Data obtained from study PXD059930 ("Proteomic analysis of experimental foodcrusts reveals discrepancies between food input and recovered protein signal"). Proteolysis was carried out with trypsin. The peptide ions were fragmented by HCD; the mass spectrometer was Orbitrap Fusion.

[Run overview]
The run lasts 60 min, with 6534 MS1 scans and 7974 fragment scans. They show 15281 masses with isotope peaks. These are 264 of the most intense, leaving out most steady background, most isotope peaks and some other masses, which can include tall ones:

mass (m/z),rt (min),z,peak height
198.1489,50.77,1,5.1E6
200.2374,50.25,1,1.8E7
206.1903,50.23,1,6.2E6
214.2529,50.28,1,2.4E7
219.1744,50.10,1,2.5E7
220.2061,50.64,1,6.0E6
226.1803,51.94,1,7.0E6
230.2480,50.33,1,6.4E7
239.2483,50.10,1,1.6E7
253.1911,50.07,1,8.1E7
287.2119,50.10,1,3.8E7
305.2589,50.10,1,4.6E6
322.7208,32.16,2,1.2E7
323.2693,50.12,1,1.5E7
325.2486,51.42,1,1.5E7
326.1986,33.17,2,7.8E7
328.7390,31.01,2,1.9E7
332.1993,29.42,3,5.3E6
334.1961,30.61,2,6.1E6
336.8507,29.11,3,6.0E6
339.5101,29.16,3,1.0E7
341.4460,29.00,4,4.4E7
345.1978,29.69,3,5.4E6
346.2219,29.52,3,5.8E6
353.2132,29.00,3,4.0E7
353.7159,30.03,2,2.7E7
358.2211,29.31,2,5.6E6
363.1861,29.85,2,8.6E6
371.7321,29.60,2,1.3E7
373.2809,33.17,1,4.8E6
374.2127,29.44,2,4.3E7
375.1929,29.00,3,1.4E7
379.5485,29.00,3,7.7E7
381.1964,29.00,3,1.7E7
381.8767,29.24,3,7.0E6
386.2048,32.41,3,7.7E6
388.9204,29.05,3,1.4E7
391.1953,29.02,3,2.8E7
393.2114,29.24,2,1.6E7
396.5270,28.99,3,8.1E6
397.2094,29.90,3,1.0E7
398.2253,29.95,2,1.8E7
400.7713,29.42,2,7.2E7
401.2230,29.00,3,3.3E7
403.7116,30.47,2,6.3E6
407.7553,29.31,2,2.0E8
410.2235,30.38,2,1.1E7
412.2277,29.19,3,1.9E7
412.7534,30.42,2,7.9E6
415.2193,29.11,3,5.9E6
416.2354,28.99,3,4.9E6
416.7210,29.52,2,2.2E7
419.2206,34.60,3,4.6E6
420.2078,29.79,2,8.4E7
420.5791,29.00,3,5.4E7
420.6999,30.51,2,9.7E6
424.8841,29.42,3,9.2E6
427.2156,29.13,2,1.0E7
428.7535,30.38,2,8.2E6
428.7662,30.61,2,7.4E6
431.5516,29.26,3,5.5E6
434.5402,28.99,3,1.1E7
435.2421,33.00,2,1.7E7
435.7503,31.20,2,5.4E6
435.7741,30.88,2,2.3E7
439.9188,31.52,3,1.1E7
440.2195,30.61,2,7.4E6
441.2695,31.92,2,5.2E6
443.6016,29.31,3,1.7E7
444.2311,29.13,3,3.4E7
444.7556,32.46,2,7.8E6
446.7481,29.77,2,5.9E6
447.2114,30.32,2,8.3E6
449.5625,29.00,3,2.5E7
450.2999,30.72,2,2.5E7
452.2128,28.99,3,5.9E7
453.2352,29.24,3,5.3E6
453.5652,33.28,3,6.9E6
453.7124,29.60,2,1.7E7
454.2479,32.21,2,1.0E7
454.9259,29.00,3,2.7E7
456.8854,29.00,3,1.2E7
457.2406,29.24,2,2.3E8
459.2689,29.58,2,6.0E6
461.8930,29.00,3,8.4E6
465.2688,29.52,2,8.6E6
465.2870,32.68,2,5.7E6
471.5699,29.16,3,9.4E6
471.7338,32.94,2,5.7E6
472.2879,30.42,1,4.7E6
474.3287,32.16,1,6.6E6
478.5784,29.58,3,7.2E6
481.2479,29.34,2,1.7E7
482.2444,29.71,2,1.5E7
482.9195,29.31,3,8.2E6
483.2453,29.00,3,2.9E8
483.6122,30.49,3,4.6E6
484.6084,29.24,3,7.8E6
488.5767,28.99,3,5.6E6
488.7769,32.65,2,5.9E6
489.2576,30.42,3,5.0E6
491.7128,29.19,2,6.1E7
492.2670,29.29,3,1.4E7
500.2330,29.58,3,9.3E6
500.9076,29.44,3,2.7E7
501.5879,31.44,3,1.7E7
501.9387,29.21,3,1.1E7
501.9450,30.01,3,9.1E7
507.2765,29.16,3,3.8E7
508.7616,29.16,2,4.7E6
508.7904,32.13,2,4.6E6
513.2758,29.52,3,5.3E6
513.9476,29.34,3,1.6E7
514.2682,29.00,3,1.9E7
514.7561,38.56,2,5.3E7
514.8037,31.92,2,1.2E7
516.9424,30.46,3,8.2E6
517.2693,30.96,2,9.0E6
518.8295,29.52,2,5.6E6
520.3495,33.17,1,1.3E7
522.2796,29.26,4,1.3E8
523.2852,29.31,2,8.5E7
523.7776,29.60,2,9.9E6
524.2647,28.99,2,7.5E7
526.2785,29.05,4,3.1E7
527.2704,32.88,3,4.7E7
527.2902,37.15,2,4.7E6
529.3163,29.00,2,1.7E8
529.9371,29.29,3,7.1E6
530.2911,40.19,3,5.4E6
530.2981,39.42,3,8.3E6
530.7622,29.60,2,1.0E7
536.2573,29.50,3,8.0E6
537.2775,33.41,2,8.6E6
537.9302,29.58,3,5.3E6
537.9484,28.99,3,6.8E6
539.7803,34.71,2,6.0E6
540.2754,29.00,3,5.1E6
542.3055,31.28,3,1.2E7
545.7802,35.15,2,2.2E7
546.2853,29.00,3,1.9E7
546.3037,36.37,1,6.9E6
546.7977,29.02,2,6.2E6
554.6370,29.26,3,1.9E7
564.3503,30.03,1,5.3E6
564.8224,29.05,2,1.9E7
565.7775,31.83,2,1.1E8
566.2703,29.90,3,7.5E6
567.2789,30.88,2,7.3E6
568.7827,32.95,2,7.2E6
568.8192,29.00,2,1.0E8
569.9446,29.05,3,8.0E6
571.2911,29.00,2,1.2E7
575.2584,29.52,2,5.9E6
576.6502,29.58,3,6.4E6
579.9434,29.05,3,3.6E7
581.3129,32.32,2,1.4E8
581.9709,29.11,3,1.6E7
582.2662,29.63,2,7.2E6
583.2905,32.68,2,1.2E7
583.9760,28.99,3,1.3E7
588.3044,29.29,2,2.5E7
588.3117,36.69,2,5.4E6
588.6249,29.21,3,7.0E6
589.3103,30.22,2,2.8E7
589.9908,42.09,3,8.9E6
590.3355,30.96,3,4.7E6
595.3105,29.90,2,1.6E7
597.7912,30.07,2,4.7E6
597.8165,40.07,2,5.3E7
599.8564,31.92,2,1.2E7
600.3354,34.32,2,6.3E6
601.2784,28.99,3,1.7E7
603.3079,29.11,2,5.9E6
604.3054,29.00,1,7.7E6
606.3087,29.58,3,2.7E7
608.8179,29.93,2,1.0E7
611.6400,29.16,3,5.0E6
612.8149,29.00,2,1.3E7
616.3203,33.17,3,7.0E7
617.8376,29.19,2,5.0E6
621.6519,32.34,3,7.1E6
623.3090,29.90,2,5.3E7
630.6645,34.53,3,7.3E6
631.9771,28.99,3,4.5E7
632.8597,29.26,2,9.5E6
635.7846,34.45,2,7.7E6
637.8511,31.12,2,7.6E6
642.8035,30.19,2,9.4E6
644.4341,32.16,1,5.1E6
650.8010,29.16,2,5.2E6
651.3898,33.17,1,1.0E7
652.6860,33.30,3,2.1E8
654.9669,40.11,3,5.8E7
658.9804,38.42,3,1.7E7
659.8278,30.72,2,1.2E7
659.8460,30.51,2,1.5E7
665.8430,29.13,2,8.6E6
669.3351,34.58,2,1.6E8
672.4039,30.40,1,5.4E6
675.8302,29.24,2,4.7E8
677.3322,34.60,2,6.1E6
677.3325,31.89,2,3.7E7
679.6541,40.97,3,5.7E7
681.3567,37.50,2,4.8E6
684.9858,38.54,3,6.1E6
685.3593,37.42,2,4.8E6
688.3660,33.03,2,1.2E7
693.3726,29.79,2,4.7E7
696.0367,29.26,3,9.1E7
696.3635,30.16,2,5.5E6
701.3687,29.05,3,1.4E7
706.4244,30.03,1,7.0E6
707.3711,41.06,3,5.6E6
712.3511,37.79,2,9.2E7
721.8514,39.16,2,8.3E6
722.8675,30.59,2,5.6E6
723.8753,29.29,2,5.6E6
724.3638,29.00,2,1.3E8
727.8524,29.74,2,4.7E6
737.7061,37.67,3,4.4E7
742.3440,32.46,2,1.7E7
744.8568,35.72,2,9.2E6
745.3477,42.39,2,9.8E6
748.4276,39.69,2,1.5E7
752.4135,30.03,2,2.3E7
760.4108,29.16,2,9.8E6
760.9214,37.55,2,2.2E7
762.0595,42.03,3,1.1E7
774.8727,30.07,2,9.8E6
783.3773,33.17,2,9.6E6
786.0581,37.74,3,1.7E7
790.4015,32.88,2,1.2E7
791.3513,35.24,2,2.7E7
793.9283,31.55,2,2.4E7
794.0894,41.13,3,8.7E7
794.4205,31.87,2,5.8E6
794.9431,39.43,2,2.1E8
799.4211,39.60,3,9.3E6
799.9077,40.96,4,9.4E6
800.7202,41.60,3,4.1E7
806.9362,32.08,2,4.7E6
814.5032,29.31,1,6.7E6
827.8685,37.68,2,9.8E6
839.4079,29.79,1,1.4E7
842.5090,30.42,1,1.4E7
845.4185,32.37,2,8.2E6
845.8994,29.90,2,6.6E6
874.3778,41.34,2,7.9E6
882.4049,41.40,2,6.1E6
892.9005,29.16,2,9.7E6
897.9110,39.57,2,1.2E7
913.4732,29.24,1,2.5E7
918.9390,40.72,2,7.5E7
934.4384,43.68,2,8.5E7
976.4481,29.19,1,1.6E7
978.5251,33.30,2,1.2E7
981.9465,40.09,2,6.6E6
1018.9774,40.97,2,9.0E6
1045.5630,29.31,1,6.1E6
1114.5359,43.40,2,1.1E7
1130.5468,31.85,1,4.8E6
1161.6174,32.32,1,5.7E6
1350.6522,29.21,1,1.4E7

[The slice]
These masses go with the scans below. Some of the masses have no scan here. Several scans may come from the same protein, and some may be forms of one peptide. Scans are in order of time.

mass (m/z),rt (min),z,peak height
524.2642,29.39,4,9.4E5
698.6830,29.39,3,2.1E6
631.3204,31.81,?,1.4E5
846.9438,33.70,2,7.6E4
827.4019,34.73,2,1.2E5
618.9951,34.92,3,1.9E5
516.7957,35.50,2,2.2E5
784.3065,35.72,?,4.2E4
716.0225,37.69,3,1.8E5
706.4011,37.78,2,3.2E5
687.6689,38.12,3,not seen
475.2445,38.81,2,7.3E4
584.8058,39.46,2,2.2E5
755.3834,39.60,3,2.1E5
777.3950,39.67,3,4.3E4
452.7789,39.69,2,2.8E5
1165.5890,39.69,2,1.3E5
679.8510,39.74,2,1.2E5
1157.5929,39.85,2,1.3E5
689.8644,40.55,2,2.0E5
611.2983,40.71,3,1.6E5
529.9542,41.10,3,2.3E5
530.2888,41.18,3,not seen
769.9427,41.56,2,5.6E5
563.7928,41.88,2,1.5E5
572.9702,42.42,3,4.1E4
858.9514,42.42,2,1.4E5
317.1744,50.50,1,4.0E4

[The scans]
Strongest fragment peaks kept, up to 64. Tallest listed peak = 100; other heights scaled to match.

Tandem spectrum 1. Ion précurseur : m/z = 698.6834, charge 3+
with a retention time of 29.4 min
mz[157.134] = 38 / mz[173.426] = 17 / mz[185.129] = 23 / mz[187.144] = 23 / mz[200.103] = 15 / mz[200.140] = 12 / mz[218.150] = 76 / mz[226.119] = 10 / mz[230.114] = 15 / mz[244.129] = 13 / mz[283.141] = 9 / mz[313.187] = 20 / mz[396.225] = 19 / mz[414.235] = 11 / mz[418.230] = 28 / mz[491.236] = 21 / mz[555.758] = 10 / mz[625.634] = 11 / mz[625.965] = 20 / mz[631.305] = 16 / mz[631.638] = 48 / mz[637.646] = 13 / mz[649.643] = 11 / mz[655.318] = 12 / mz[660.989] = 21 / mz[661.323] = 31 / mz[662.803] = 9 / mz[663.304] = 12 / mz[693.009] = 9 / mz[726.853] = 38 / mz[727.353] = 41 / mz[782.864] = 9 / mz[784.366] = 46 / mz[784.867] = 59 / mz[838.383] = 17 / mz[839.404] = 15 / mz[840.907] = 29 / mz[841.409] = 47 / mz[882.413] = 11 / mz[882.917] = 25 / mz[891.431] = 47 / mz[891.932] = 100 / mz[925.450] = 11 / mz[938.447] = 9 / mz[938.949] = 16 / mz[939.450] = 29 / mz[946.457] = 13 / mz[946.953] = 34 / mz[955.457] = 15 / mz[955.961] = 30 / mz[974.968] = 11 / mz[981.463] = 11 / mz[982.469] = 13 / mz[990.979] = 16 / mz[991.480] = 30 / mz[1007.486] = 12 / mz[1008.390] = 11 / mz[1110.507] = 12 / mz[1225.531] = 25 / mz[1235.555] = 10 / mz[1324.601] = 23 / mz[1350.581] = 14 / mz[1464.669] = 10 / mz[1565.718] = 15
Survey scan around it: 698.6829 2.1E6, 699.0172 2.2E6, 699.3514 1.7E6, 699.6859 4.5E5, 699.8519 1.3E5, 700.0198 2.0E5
ID: LAQTIDKVDEERYDAEAK
Match probability: 0.99
Protein: Troponin I (LOC100136571, O13095, Salmo salar)
Fragment annotation:
  157.134 a2
  185.129 b2
  200.103 internal AQ
  200.140 y2-H2O
  218.150 y2
  230.114 internal QT
  244.129 internal DK
  313.187 b3
  396.225 b4-H2O
  414.235 b4
  418.230 y4
  491.236 y8 2+
  555.758 y9 2+
  660.989 y17 3+
  661.323 y17 3+ isotope
  662.803 y11 2+
  663.304 y11 2+ isotope
  693.009 precursor-NH3 3+
  726.853 y12 2+
  727.353 y12 2+ isotope
  784.366 y13 2+
  784.867 y13 2+ isotope
  840.907 y14 2+
  841.409 y14 2+ isotope
  882.917 y15-NH3 2+
  891.431 y15 2+
  938.949 b16 2+
  939.450 b16 2+ isotope
  946.457 y16-H2O 2+
  946.953 y16-NH3 2+
  955.457 y16 2+
  955.961 y16 2+ isotope
  981.463 y8
  982.469 y17-NH3 2+
  990.979 y17 2+
  991.480 y17 2+ isotope
  1110.507 y9
  1225.531 y10
  1324.601 y11

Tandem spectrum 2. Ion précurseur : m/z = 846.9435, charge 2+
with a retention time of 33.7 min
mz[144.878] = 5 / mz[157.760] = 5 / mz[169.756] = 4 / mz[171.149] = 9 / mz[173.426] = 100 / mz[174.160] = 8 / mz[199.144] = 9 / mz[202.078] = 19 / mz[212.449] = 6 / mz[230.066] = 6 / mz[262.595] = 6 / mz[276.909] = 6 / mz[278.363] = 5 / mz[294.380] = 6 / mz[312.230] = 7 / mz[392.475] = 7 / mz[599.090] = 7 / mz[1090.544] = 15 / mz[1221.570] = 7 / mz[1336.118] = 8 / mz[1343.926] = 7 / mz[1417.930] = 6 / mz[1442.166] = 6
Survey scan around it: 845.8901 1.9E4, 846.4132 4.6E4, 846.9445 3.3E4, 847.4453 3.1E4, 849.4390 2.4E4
ID: VVIYQGDSEVSAVAAGK
Match probability: 0.60
Protein: Caveolae-associated protein 4a (LOC106579590, A0A1S3NI77, Salmo salar), if the peptide is right
Fragment annotation:
  171.149 a2
  199.144 b2
  312.230 b3
  1090.544 b10

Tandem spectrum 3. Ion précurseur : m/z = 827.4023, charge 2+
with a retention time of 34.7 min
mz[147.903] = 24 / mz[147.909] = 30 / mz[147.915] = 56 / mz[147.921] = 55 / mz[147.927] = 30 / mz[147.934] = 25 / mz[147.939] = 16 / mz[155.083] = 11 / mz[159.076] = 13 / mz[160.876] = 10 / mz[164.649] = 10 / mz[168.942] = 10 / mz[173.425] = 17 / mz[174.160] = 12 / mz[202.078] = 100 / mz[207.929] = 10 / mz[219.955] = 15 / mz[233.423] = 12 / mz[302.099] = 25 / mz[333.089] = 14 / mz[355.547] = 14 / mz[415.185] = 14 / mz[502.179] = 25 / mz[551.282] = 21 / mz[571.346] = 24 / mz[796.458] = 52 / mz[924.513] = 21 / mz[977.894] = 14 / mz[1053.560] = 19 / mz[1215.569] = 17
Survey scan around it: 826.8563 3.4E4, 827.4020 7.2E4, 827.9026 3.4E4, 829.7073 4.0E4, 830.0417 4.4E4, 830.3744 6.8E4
ID: DADAEVEGAPGAPLDVK
Match probability: 0.90
Protein: M-protein, striated muscle isoform X1 (myom1b, A0ABM3E6F4, Salmo salar)
Fragment annotation:
  159.076 a2
  302.099 b3
  415.185 internal DAEV
  502.179 b5
  551.282 internal PGAPLD
  571.346 y5
  796.458 y8
  924.513 y10
  1053.560 y11

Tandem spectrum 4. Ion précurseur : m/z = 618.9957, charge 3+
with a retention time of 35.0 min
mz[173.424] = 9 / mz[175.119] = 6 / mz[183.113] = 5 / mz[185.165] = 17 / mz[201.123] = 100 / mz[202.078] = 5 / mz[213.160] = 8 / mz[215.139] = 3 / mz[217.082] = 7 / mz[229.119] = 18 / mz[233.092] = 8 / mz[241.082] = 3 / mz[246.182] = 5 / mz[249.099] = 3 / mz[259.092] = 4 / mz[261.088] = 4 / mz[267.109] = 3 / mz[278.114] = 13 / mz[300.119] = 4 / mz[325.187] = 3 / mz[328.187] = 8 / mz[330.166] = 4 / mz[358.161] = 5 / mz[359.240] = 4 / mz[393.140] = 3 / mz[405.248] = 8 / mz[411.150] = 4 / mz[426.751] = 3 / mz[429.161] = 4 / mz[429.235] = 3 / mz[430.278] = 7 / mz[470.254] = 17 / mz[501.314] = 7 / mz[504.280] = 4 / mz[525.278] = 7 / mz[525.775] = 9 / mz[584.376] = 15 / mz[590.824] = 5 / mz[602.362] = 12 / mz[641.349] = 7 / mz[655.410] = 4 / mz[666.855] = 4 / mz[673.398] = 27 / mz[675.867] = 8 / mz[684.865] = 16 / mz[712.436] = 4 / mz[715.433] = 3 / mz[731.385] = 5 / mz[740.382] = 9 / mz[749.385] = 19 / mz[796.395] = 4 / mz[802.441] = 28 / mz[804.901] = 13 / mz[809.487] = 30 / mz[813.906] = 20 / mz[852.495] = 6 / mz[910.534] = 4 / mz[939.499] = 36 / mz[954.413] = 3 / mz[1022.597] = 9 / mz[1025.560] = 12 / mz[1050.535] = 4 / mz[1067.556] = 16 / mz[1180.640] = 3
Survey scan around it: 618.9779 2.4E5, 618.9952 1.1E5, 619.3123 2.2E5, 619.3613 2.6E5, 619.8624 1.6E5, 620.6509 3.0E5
ID: YNVQDNVGIHNLEIVK
Match probability: 0.90
Protein: a variant or close relative of Myomesin-2 isoform X1 (LOC106589818, A0A1S3Q6Z0, Salmo salar)
Fragment annotation:
  246.182 y2
  261.088 b2-NH3
  278.114 b2
  426.751 y7 2+
  675.867 y12 2+
  715.433 y6
  731.385 y13-NH3 2+
  796.395 b14-H2O 2+
  852.495 y7
  1022.597 y9

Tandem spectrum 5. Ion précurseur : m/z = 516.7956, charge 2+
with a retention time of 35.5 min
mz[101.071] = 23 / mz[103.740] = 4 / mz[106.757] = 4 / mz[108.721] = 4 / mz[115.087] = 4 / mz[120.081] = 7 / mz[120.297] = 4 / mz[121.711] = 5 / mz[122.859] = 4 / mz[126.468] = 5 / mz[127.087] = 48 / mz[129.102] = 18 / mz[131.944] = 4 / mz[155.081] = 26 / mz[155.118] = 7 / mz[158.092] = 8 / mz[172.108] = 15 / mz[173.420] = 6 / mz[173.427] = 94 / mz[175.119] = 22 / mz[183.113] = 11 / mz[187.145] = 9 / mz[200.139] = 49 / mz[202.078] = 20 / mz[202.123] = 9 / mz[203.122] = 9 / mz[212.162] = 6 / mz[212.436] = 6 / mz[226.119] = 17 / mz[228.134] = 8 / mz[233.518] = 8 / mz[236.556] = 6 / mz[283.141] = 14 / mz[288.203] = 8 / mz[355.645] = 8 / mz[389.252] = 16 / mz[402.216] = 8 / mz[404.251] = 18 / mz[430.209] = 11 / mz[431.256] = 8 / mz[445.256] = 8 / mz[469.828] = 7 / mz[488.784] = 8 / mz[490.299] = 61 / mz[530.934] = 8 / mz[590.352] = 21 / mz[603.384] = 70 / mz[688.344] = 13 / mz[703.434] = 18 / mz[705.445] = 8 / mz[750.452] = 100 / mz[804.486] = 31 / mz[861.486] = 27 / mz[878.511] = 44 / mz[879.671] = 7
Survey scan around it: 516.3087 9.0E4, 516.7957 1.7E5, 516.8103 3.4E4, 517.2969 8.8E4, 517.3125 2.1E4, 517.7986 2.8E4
ID: GPQFLTTLR
Match probability: 0.99
Protein: Myomesin-2 isoform X1 (LOC106589818, A0A1S3Q6Z0, Salmo salar)
Fragment annotation:
  101.071 immonium Q
  120.081 immonium F
  127.087 a2
  155.081 b2
  158.092 y1-NH3
  175.119 y1
  226.119 internal PQ
  283.141 b3
  288.203 y2
  389.252 y3
  402.216 a4
  430.209 b4
  490.299 y4
  603.384 y5
  750.452 y6
  861.486 y7-NH3
  878.511 y7

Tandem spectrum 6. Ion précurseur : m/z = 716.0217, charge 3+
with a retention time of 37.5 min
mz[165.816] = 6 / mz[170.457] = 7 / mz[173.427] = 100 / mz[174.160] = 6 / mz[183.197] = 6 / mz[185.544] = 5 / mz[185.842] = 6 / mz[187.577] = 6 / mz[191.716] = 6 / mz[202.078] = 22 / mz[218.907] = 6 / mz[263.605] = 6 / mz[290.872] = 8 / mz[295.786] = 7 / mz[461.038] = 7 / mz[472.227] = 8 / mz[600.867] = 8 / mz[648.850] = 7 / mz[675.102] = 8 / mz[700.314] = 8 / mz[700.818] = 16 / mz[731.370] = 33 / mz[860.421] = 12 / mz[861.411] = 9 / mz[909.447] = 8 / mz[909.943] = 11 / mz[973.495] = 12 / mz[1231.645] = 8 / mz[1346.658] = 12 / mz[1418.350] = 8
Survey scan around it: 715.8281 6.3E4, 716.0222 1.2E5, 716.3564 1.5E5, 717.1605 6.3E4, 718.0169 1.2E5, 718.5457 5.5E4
ID: IGGTPAMATMEIIEPTDRDK
Match probability: 0.90
Protein: Myomesin-2 isoform X1 (LOC106589818, A0A1S3Q6Z0, Salmo salar)
Fragment annotation:
  472.227 internal PAMAT
  731.370 y6
  860.421 y7
  909.447 y16 2+
  909.943 y16 2+ isotope
  973.495 y8
  1346.658 y11

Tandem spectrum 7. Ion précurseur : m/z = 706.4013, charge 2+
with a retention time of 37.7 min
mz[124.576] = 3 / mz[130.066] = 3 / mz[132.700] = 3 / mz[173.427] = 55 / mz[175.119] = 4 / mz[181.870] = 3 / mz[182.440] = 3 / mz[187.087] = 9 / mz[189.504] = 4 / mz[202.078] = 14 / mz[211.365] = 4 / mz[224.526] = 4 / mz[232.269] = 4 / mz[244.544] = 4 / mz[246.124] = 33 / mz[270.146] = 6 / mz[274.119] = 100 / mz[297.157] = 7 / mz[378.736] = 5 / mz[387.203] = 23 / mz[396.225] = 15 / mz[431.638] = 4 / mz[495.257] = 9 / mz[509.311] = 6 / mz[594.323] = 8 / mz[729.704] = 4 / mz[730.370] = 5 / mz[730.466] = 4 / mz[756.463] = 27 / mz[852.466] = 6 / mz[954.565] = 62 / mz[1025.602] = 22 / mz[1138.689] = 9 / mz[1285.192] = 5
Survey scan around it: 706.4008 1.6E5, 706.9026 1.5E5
ID: SWIAPTPQAVITK
Match probability: 0.85
Protein: MHC class I-like antigen recognition-like domain-containing protein (Q31573, Salmo salar)
Fragment annotation:
  246.124 a2
  270.146 internal APT
  274.119 b2
  297.157 internal PQA
  378.736 y7 2+
  387.203 b3
  396.225 internal PQAV
  495.257 internal PTPQA
  509.311 internal PQAVI
  594.323 internal PTPQAV
  756.463 y7
  954.565 y9
  1025.602 y10
  1138.689 y11

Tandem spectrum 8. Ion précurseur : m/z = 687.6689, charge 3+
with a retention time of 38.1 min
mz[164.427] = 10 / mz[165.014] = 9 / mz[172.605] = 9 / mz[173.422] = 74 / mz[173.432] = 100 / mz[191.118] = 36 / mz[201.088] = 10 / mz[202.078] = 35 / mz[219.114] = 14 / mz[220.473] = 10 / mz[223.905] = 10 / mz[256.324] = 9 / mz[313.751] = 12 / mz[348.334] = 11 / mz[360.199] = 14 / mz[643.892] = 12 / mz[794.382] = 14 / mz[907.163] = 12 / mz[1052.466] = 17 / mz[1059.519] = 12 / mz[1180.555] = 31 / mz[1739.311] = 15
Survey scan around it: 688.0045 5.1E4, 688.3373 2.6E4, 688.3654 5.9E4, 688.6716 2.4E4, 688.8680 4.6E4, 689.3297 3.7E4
ID: AFAEFTTLKEEAYAEANR
Match probability: 0.90
Protein: Myomesin-2 isoform X1 (LOC106589818, A0A1S3Q6Z0, Salmo salar)
Fragment annotation:
  191.118 a2
  219.114 b2
  360.199 y3
  794.382 y7
  1052.466 y9
  1180.555 y10

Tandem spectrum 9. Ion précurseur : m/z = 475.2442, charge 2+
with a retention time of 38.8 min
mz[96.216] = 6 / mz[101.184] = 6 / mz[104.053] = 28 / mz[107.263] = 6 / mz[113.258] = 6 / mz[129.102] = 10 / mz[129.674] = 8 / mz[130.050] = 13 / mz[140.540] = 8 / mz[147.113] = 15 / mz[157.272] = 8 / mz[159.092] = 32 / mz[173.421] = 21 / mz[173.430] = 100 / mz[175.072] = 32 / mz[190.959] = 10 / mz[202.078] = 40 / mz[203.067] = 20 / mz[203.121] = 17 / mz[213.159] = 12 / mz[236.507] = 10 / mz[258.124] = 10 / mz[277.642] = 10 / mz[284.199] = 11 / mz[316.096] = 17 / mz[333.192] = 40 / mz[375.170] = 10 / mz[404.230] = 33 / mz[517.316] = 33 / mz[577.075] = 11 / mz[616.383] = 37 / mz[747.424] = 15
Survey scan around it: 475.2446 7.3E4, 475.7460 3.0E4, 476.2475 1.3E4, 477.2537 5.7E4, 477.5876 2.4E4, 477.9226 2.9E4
ID: DSMVLAWK
Match probability: 0.99
Protein: M-protein, striated muscle isoform X1 (myom1b, A0ABM3E6F4, Salmo salar)
Fragment annotation:
  104.053 immonium M
  129.102 y1-H2O
  147.113 y1
  159.092 immonium W
  175.072 a2
  203.067 b2
  213.159 internal VL
  258.124 internal AW
  284.199 internal VLA
  316.096 b3-H2O
  333.192 y2
  404.230 y3
  517.316 y4
  616.383 y5
  747.424 y6

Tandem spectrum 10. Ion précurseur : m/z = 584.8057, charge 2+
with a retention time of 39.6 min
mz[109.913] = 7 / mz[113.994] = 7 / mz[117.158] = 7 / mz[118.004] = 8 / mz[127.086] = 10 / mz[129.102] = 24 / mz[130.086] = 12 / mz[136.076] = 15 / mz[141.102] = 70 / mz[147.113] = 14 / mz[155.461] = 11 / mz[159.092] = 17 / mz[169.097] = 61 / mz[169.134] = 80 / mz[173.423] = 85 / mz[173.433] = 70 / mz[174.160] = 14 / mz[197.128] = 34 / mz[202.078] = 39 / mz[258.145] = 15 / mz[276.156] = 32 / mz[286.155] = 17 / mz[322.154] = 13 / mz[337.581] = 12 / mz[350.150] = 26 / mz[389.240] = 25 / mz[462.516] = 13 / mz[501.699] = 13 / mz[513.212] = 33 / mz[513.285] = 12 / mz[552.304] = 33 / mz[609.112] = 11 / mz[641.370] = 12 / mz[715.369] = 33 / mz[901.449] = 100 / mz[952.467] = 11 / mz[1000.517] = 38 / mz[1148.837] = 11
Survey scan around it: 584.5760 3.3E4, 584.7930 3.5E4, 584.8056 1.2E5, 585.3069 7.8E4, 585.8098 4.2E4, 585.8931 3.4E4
ID: APVWYYIEK
Match probability: 0.99
Protein: Myomesin-2 isoform X1 (LOC106589818, A0A1S3Q6Z0, Salmo salar)
Fragment annotation:
  129.102 y1-H2O
  130.086 y1-NH3
  136.076 immonium Y
  141.102 a2
  147.113 y1
  159.092 immonium W
  169.097 b2
  169.134 internal PV-CO
  197.128 internal PV
  258.145 y2-H2O
  276.156 y2
  286.155 internal VW
  322.154 internal WY-CO
  350.150 internal WY
  389.240 y3
  513.212 internal WYY
  552.304 y4
  715.369 y5
  901.449 y6
  1000.517 y7

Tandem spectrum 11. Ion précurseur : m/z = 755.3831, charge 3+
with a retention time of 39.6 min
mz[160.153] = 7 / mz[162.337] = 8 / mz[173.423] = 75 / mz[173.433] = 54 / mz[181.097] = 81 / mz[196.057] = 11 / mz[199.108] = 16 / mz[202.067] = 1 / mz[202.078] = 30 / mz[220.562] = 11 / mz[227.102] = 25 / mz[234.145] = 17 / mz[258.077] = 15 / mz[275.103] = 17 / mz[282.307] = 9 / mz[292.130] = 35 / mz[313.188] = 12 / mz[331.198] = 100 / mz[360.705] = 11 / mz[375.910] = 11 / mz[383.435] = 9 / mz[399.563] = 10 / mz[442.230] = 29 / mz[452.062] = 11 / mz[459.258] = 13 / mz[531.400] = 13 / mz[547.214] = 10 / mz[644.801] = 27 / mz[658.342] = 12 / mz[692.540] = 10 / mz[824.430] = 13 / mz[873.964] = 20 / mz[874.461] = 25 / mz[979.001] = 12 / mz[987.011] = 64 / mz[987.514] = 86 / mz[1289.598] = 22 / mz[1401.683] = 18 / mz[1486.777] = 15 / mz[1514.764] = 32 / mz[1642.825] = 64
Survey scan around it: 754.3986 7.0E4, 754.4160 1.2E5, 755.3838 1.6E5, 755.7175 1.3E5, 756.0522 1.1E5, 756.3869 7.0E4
ID: YQPEVQWYRDDVLLQPSK
Match probability: 0.90
Protein: M-protein, striated muscle isoform X1 (myom1b, A0ABM3E6F4, Salmo salar)
Fragment annotation:
  234.145 y2
  275.103 b2-NH3
  292.130 b2
  313.188 y3-H2O
  331.198 y3
  442.230 y4-NH3
  459.258 y4
  658.342 y16 3+
  824.430 y13 2+
  873.964 y14 2+
  874.461 y14 2+ isotope
  987.011 y16 2+
  987.514 y16 2+ isotope

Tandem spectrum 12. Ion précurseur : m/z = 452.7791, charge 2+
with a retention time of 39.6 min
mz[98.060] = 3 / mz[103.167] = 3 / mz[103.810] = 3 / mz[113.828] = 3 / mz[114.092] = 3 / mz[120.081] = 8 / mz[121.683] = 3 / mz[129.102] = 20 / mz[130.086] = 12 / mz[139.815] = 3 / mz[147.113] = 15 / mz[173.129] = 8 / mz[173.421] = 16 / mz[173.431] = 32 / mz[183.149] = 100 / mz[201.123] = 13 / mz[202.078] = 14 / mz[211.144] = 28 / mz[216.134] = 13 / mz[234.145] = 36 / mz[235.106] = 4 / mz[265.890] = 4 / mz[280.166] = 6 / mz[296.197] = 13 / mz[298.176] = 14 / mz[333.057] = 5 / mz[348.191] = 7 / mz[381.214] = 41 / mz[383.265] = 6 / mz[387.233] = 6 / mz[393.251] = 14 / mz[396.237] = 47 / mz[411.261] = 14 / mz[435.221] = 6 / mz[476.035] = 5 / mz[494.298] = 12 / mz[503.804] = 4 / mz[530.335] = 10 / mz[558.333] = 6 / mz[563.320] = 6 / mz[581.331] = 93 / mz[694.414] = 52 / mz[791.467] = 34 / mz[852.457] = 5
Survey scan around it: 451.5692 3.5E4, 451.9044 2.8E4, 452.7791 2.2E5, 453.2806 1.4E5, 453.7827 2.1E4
ID: LPISLFSK
Match probability: 0.99
Protein: Myomesin-2 isoform X1 (LOC106589818, A0A1S3Q6Z0, Salmo salar)
Fragment annotation:
  120.081 immonium F
  129.102 y1-H2O
  130.086 y1-NH3
  147.113 y1
  173.129 internal IS-CO
  183.149 a2
  201.123 internal IS
  211.144 b2
  216.134 y2-H2O
  234.145 y2
  235.106 internal FS
  280.166 internal PIS-H2O
  298.176 internal PIS
  348.191 internal SLF
  381.214 y3
  383.265 a4
  387.233 y7-H2O 2+
  393.251 b4-H2O
  396.237 y7 2+
  411.261 b4
  435.221 internal SLFS
  494.298 y4
  558.333 internal PISLF
  563.320 y5-H2O
  581.331 y5
  694.414 y6
  791.467 y7

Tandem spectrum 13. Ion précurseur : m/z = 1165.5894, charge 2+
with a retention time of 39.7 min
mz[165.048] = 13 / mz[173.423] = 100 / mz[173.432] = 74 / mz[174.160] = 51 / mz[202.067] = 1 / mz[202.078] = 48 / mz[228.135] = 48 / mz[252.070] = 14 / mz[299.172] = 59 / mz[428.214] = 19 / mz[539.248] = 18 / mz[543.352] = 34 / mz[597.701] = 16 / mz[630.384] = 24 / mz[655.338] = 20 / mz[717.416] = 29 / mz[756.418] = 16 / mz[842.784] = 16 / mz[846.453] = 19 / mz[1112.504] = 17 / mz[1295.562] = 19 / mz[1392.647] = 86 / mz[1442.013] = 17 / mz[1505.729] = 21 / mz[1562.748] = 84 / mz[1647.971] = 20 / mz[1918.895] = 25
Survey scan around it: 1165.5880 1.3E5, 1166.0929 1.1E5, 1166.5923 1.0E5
ID: VQAINELGLSDESQESSPLSVK
Match probability: 0.99
Protein: a variant or close relative of Myomesin-2 isoform X1 (LOC106589818, A0A1S3Q6Z0, Salmo salar)
Fragment annotation:
  228.135 b2
  299.172 b3
  428.214 internal AINE
  543.352 y5
  630.384 y6
  655.338 b6
  717.416 y7
  846.453 y8
  1392.647 y13
  1505.729 y14
  1562.748 y15
  1918.895 y18

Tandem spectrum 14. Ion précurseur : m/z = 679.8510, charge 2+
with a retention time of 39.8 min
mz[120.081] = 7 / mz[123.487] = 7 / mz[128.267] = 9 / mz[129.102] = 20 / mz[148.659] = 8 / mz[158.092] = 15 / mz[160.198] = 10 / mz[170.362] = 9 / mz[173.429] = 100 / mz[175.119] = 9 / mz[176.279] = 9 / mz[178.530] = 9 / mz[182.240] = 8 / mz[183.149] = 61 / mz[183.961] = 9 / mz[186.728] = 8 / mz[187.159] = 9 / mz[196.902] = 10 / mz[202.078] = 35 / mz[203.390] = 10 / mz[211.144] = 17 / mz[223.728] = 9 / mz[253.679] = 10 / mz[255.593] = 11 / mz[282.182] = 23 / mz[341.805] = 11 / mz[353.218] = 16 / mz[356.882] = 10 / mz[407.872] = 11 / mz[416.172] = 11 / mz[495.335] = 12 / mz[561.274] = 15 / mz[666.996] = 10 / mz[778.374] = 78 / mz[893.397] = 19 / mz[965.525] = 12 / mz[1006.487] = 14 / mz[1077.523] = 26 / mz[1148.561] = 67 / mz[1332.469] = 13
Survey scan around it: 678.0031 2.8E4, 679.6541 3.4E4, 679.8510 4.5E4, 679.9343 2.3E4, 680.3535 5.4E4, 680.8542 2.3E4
ID: PIAALDPTEFER
Match probability: 0.99
Protein: Myomesin-2 isoform X1 (LOC106589818, A0A1S3Q6Z0, Salmo salar)
Fragment annotation:
  120.081 immonium F
  158.092 y1-NH3
  175.119 y1
  183.149 a2
  211.144 b2
  282.182 b3
  353.218 b4
  778.374 y6
  893.397 y7
  1006.487 y8
  1077.523 y9
  1148.561 y10

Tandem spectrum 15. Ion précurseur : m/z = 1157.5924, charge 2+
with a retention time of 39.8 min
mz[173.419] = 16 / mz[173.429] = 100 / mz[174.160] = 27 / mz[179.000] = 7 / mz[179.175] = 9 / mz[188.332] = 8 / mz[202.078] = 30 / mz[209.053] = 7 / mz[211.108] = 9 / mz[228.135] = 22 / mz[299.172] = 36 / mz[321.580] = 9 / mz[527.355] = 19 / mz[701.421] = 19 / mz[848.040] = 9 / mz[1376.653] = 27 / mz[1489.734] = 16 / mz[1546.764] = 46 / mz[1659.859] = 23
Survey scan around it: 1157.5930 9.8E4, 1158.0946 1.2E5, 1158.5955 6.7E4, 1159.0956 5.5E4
ID: VQAINELGLSDESQESSPLAVK
Match probability: 0.90
Protein: Myomesin-2 isoform X1 (LOC106589818, A0A1S3Q6Z0, Salmo salar)
Fragment annotation:
  211.108 b2-NH3
  228.135 b2
  299.172 b3
  527.355 y5
  701.421 y7
  1376.653 y13
  1489.734 y14
  1546.764 y15
  1659.859 y16

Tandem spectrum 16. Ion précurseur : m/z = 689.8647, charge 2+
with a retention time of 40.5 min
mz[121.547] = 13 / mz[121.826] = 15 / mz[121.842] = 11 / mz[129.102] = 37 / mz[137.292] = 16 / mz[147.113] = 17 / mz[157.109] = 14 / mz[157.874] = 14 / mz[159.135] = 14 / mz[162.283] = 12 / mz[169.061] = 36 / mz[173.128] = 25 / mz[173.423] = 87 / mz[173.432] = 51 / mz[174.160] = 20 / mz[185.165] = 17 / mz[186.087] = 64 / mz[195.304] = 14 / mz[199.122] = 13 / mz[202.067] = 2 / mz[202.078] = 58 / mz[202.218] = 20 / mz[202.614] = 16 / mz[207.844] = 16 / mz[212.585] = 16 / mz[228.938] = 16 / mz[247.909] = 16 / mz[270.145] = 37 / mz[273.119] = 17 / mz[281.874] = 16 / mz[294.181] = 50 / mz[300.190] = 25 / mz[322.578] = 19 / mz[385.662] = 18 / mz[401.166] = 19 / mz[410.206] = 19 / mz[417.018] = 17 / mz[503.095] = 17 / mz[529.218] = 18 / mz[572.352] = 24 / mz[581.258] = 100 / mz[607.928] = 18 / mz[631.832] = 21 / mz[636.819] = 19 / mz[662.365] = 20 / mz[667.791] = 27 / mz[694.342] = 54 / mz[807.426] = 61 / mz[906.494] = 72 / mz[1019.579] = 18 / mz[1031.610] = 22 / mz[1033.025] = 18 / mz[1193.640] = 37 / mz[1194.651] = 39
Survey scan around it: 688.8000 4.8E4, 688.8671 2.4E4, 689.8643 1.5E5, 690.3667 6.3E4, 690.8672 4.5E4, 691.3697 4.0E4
ID: GQSSLVLIGDDFK
Match probability: 0.99
Protein: a variant or close relative of Myomesin-2 isoform X1 (LOC106589818, A0A1S3Q6Z0, Salmo salar)
Fragment annotation:
  129.102 y1-H2O
  147.113 y1
  169.061 b2-NH3
  186.087 b2
  273.119 b3
  294.181 y2
  300.190 internal SLV
  401.166 internal IGDD
  581.258 y5
  694.342 y6
  807.426 y7
  906.494 y8
  1019.579 y9
  1193.640 y11
  1194.651 y11 isotope

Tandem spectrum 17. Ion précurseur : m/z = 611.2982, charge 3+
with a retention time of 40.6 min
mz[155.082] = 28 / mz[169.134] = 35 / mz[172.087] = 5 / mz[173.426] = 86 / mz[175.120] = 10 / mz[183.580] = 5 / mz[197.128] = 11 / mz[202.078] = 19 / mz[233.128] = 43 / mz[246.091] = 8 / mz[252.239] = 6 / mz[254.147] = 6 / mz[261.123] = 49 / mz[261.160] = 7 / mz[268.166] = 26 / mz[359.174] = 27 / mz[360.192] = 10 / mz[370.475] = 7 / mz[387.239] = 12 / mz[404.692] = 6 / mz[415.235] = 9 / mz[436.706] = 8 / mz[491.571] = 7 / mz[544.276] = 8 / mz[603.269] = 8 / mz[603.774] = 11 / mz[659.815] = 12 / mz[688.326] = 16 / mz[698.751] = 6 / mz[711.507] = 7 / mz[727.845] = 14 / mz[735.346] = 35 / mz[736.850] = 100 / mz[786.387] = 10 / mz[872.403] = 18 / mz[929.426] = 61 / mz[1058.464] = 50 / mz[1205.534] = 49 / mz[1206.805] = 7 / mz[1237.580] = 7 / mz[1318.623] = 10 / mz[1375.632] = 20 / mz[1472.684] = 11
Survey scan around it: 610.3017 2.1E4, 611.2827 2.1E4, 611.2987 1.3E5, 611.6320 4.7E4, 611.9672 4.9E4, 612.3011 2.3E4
ID: YPVPGLFEGHSYYFR
Match probability: 0.99
Protein: Myomesin-2 isoform X1 (LOC106589818, A0A1S3Q6Z0, Salmo salar)
Fragment annotation:
  155.082 internal PG
  169.134 internal PV-CO
  175.120 y1
  197.128 internal PV
  233.128 a2
  254.147 internal VPG
  261.123 b2
  261.160 internal LF
  268.166 internal PGL
  359.174 y5-H2O 2+
  360.192 b3
  415.235 internal PGLF
  436.706 y6 2+
  491.571 y12 3+
  544.276 internal PGLFE
  603.269 y9 2+
  659.815 y10 2+
  688.326 y11 2+
  727.845 y12-H2O 2+
  735.346 y5
  736.850 y12 2+
  786.387 y13 2+
  872.403 y6
  929.426 y7
  1058.464 y8
  1205.534 y9
  1318.623 y10
  1375.632 y11
  1472.684 y12

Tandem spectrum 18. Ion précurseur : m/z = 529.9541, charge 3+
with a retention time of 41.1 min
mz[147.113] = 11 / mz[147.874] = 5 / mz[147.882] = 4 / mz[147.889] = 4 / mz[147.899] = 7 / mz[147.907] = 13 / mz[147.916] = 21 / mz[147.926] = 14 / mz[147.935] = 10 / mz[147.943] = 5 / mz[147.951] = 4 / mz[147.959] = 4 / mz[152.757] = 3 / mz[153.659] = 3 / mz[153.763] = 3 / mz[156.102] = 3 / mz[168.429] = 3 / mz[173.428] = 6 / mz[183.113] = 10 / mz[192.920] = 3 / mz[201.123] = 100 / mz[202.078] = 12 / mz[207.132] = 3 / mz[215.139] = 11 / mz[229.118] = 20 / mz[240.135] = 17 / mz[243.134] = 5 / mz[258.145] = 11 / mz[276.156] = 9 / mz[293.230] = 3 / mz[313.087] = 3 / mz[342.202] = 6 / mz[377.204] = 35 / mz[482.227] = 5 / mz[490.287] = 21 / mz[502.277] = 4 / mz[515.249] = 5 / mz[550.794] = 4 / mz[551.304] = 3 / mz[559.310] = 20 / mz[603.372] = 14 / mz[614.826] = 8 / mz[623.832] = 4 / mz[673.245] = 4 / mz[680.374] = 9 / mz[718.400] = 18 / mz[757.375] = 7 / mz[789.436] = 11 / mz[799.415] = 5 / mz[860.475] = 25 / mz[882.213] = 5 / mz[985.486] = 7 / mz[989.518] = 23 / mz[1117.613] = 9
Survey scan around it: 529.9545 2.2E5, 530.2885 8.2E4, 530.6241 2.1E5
ID: DLLEKEAADLITEK
Match probability: 0.99
Protein: Troponin I (LOC100136571, O13095, Salmo salar)
Fragment annotation:
  147.113 y1
  201.123 a2
  215.139 internal IT
  229.118 b2
  243.134 internal LE
  258.145 y2-H2O
  276.156 y2
  342.202 b3
  377.204 y3
  490.287 y4
  550.794 y10-NH3 2+
  559.310 y10 2+
  603.372 y5
  614.826 y11-H2O 2+
  623.832 y11 2+
  680.374 y12 2+
  718.400 y6
  789.436 y7
  799.415 b7
  860.475 y8
  985.486 b9
  989.518 y9
  1117.613 y10

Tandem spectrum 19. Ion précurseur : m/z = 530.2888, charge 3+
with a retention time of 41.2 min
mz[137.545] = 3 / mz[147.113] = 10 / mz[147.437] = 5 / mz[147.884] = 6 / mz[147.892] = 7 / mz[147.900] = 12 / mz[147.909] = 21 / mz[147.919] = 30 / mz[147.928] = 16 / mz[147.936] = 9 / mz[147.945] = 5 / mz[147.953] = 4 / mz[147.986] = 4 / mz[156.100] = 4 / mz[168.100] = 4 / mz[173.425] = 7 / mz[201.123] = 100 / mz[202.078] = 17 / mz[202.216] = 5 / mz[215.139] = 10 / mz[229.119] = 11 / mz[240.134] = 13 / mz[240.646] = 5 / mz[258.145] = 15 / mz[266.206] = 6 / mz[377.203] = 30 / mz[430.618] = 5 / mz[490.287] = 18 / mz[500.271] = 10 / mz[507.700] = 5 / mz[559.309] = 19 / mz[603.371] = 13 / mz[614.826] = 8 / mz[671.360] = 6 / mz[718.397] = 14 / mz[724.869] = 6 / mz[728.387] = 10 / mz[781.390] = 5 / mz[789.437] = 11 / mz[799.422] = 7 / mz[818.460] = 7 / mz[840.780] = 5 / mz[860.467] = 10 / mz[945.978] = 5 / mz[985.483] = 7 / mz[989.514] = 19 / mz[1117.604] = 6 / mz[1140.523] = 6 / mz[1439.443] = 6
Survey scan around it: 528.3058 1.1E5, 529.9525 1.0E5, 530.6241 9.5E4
ID: DLLEKEAADLITEK at M+1
Match probability: 0.99
Protein: Troponin I (LOC100136571, O13095, Salmo salar)
Fragment annotation:
  147.113 y1
  201.123 a2
  215.139 internal IT
  229.119 b2
  258.145 y2-H2O
  377.203 y3
  490.287 y4
  500.271 internal LEKE
  559.309 y10 2+
  603.371 y5
  614.826 y11-H2O 2+
  671.360 y12-H2O 2+
  718.397 y6
  728.387 b6
  789.437 y7
  799.422 b7
  860.467 y8
  985.483 b9
  989.514 y9
  1117.604 y10

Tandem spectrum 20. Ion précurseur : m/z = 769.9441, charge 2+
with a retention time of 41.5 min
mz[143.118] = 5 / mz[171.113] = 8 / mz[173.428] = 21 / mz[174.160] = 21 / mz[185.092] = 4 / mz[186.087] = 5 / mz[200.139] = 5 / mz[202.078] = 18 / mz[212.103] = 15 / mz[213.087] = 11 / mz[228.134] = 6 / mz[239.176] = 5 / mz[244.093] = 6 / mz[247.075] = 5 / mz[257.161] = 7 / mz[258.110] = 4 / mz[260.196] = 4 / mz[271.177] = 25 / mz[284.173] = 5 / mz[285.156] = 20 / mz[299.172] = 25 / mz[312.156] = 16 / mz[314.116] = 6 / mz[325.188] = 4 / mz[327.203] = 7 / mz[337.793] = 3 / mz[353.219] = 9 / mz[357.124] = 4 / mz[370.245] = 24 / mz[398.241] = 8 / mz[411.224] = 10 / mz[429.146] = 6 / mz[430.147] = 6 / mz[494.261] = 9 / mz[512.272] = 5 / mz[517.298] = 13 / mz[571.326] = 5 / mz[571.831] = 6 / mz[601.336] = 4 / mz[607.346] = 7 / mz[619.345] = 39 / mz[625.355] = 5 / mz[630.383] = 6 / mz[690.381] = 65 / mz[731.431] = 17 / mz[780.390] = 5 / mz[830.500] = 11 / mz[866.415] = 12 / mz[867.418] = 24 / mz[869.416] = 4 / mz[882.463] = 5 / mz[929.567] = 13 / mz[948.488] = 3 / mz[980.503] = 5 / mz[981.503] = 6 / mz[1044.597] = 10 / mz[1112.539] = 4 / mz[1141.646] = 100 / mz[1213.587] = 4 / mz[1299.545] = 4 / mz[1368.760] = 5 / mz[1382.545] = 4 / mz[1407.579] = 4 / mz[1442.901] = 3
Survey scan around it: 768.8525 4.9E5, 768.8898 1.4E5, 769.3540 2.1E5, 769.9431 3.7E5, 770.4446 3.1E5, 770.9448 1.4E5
ID: VAGGLPDVVTIQELK
Match probability: 0.99
Protein: M-protein, striated muscle isoform X1 (myom1b, A0ABM3E6F4, Salmo salar)
Fragment annotation:
  143.118 a2
  171.113 b2
  186.087 internal AGG
  200.139 a3
  228.134 b3
  257.161 a4
  260.196 y2
  285.156 b4
  299.172 internal AGGL
  312.156 internal PDV
  325.188 internal GGLP
  370.245 a5
  398.241 b5
  411.224 internal PDVV
  512.272 internal PDVVT
  517.298 y4
  571.326 y10 2+
  571.831 y10 2+ isotope
  625.355 internal PDVVTI
  630.383 y5
  731.431 y6
  830.500 y7
  929.567 y8
  1044.597 y9
  1141.646 y10

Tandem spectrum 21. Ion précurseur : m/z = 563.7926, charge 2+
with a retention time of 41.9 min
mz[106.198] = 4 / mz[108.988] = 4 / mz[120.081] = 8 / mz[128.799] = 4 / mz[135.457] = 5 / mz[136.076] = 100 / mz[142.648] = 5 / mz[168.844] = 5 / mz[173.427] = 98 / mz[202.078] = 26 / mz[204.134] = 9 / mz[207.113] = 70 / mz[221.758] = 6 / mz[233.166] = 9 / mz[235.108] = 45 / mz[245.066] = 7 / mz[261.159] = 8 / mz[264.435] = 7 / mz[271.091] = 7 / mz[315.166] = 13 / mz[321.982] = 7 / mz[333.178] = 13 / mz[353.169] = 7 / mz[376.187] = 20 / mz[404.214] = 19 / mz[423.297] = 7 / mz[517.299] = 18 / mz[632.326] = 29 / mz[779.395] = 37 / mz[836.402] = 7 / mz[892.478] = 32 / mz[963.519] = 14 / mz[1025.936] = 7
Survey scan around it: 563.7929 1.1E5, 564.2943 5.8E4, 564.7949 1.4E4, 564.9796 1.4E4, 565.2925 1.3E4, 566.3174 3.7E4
ID: YALFDLAEGK
Match probability: 0.99
Protein: a variant or close relative of M-protein, striated muscle isoform X1 (myom1b, A0ABM3E6F4, Salmo salar)
Fragment annotation:
  120.081 immonium F
  136.076 immonium Y
  204.134 y2
  207.113 a2
  233.166 internal LF-CO
  235.108 b2
  261.159 internal LF
  315.166 y3-H2O
  333.178 y3
  376.187 internal LFD
  404.214 y4
  517.299 y5
  632.326 y6
  779.395 y7
  892.478 y8
  963.519 y9

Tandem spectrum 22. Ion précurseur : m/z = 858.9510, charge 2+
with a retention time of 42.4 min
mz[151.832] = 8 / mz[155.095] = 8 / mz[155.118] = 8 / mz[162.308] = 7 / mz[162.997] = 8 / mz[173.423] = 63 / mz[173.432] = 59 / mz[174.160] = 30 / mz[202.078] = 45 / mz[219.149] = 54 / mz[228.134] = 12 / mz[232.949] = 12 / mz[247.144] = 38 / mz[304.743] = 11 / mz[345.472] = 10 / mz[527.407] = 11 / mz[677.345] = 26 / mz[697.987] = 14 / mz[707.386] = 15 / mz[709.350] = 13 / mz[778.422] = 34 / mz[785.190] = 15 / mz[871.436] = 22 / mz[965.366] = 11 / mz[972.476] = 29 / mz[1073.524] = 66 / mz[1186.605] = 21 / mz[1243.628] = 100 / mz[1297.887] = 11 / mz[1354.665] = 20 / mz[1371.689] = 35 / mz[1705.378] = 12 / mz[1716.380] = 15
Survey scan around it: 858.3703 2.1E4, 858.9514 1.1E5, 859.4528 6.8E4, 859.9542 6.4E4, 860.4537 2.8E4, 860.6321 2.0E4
ID: FVVQGLTTGETYVFR
Match probability: 0.99
Protein: Myomesin-2 isoform X1 (LOC106589818, A0A1S3Q6Z0, Salmo salar)
Fragment annotation:
  219.149 a2
  228.134 internal VQ
  247.144 b2
  677.345 y12-H2O 2+
  871.436 y7
  972.476 y8
  1073.524 y9
  1186.605 y10
  1243.628 y11
  1354.665 y12-NH3
  1371.689 y12

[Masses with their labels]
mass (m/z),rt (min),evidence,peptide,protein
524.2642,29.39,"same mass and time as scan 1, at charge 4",LAQTIDKVDEERYDAEAK,Troponin I (O13095)
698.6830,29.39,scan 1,LAQTIDKVDEERYDAEAK,Troponin I (O13095)
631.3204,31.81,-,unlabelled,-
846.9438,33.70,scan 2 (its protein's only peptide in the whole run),VVIYQGDSEVSAVAAGK (uncertain),"Caveolae-associated protein 4a (A0A1S3NI77), if the peptide is right (rests on one peptide)"
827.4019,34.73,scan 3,DADAEVEGAPGAPLDVK,myom1b
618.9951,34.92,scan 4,YNVQDNVGIHNLEIVK,a variant or close relative of Myomesin-2 isoform X1 (A0A1S3Q6Z0)
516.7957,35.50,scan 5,GPQFLTTLR,Myomesin-2 isoform X1 (A0A1S3Q6Z0)
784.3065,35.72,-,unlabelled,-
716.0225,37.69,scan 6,IGGTPAMATMEIIEPTDRDK,Myomesin-2 isoform X1 (A0A1S3Q6Z0)
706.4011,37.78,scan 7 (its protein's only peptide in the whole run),SWIAPTPQAVITK,MHC class I-like antigen recognition-like domain-containing protein (Q31573) (rests on one peptide)
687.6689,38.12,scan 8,AFAEFTTLKEEAYAEANR,Myomesin-2 isoform X1 (A0A1S3Q6Z0)
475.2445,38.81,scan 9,DSMVLAWK,myom1b
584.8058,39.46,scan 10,APVWYYIEK,Myomesin-2 isoform X1 (A0A1S3Q6Z0)
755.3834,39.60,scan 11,YQPEVQWYRDDVLLQPSK,myom1b
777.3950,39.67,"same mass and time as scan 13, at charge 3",VQAINELGLSDESQESSPLSVK,a variant or close relative of Myomesin-2 isoform X1 (A0A1S3Q6Z0)
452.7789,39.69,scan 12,LPISLFSK,Myomesin-2 isoform X1 (A0A1S3Q6Z0)
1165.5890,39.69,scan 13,VQAINELGLSDESQESSPLSVK,a variant or close relative of Myomesin-2 isoform X1 (A0A1S3Q6Z0)
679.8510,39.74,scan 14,PIAALDPTEFER,Myomesin-2 isoform X1 (A0A1S3Q6Z0)
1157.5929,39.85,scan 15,VQAINELGLSDESQESSPLAVK,Myomesin-2 isoform X1 (A0A1S3Q6Z0)
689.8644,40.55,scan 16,GQSSLVLIGDDFK,a variant or close relative of Myomesin-2 isoform X1 (A0A1S3Q6Z0)
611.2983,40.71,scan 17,YPVPGLFEGHSYYFR,Myomesin-2 isoform X1 (A0A1S3Q6Z0)
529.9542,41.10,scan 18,DLLEKEAADLITEK,Troponin I (O13095)
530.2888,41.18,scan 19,DLLEKEAADLITEK at M+1,Troponin I (O13095)
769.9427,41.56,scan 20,VAGGLPDVVTIQELK,myom1b
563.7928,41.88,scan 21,YALFDLAEGK,a variant or close relative of myom1b
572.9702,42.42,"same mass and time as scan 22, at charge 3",FVVQGLTTGETYVFR,Myomesin-2 isoform X1 (A0A1S3Q6Z0)
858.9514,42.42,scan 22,FVVQGLTTGETYVFR,Myomesin-2 isoform X1 (A0A1S3Q6Z0)
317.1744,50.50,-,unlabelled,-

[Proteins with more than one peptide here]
- Scans 1, 18 and 19: 2 peptides of Troponin I (LOC100136571, O13095, Salmo salar). These scans cover residues 24-37 and 64-81 of its 172 residues.
- Scans 3, 9, 11, 20 and 21: 5 peptides of M-protein, striated muscle isoform X1 (myom1b, A0ABM3E6F4, Salmo salar) or of its close relatives.
- Scans 4, 5, 6, 8, 10, 12, 13, 14, 15, 16, 17 and 22: 12 peptides of Myomesin-2 isoform X1 (LOC106589818, A0A1S3Q6Z0, Salmo salar) or of its close relatives.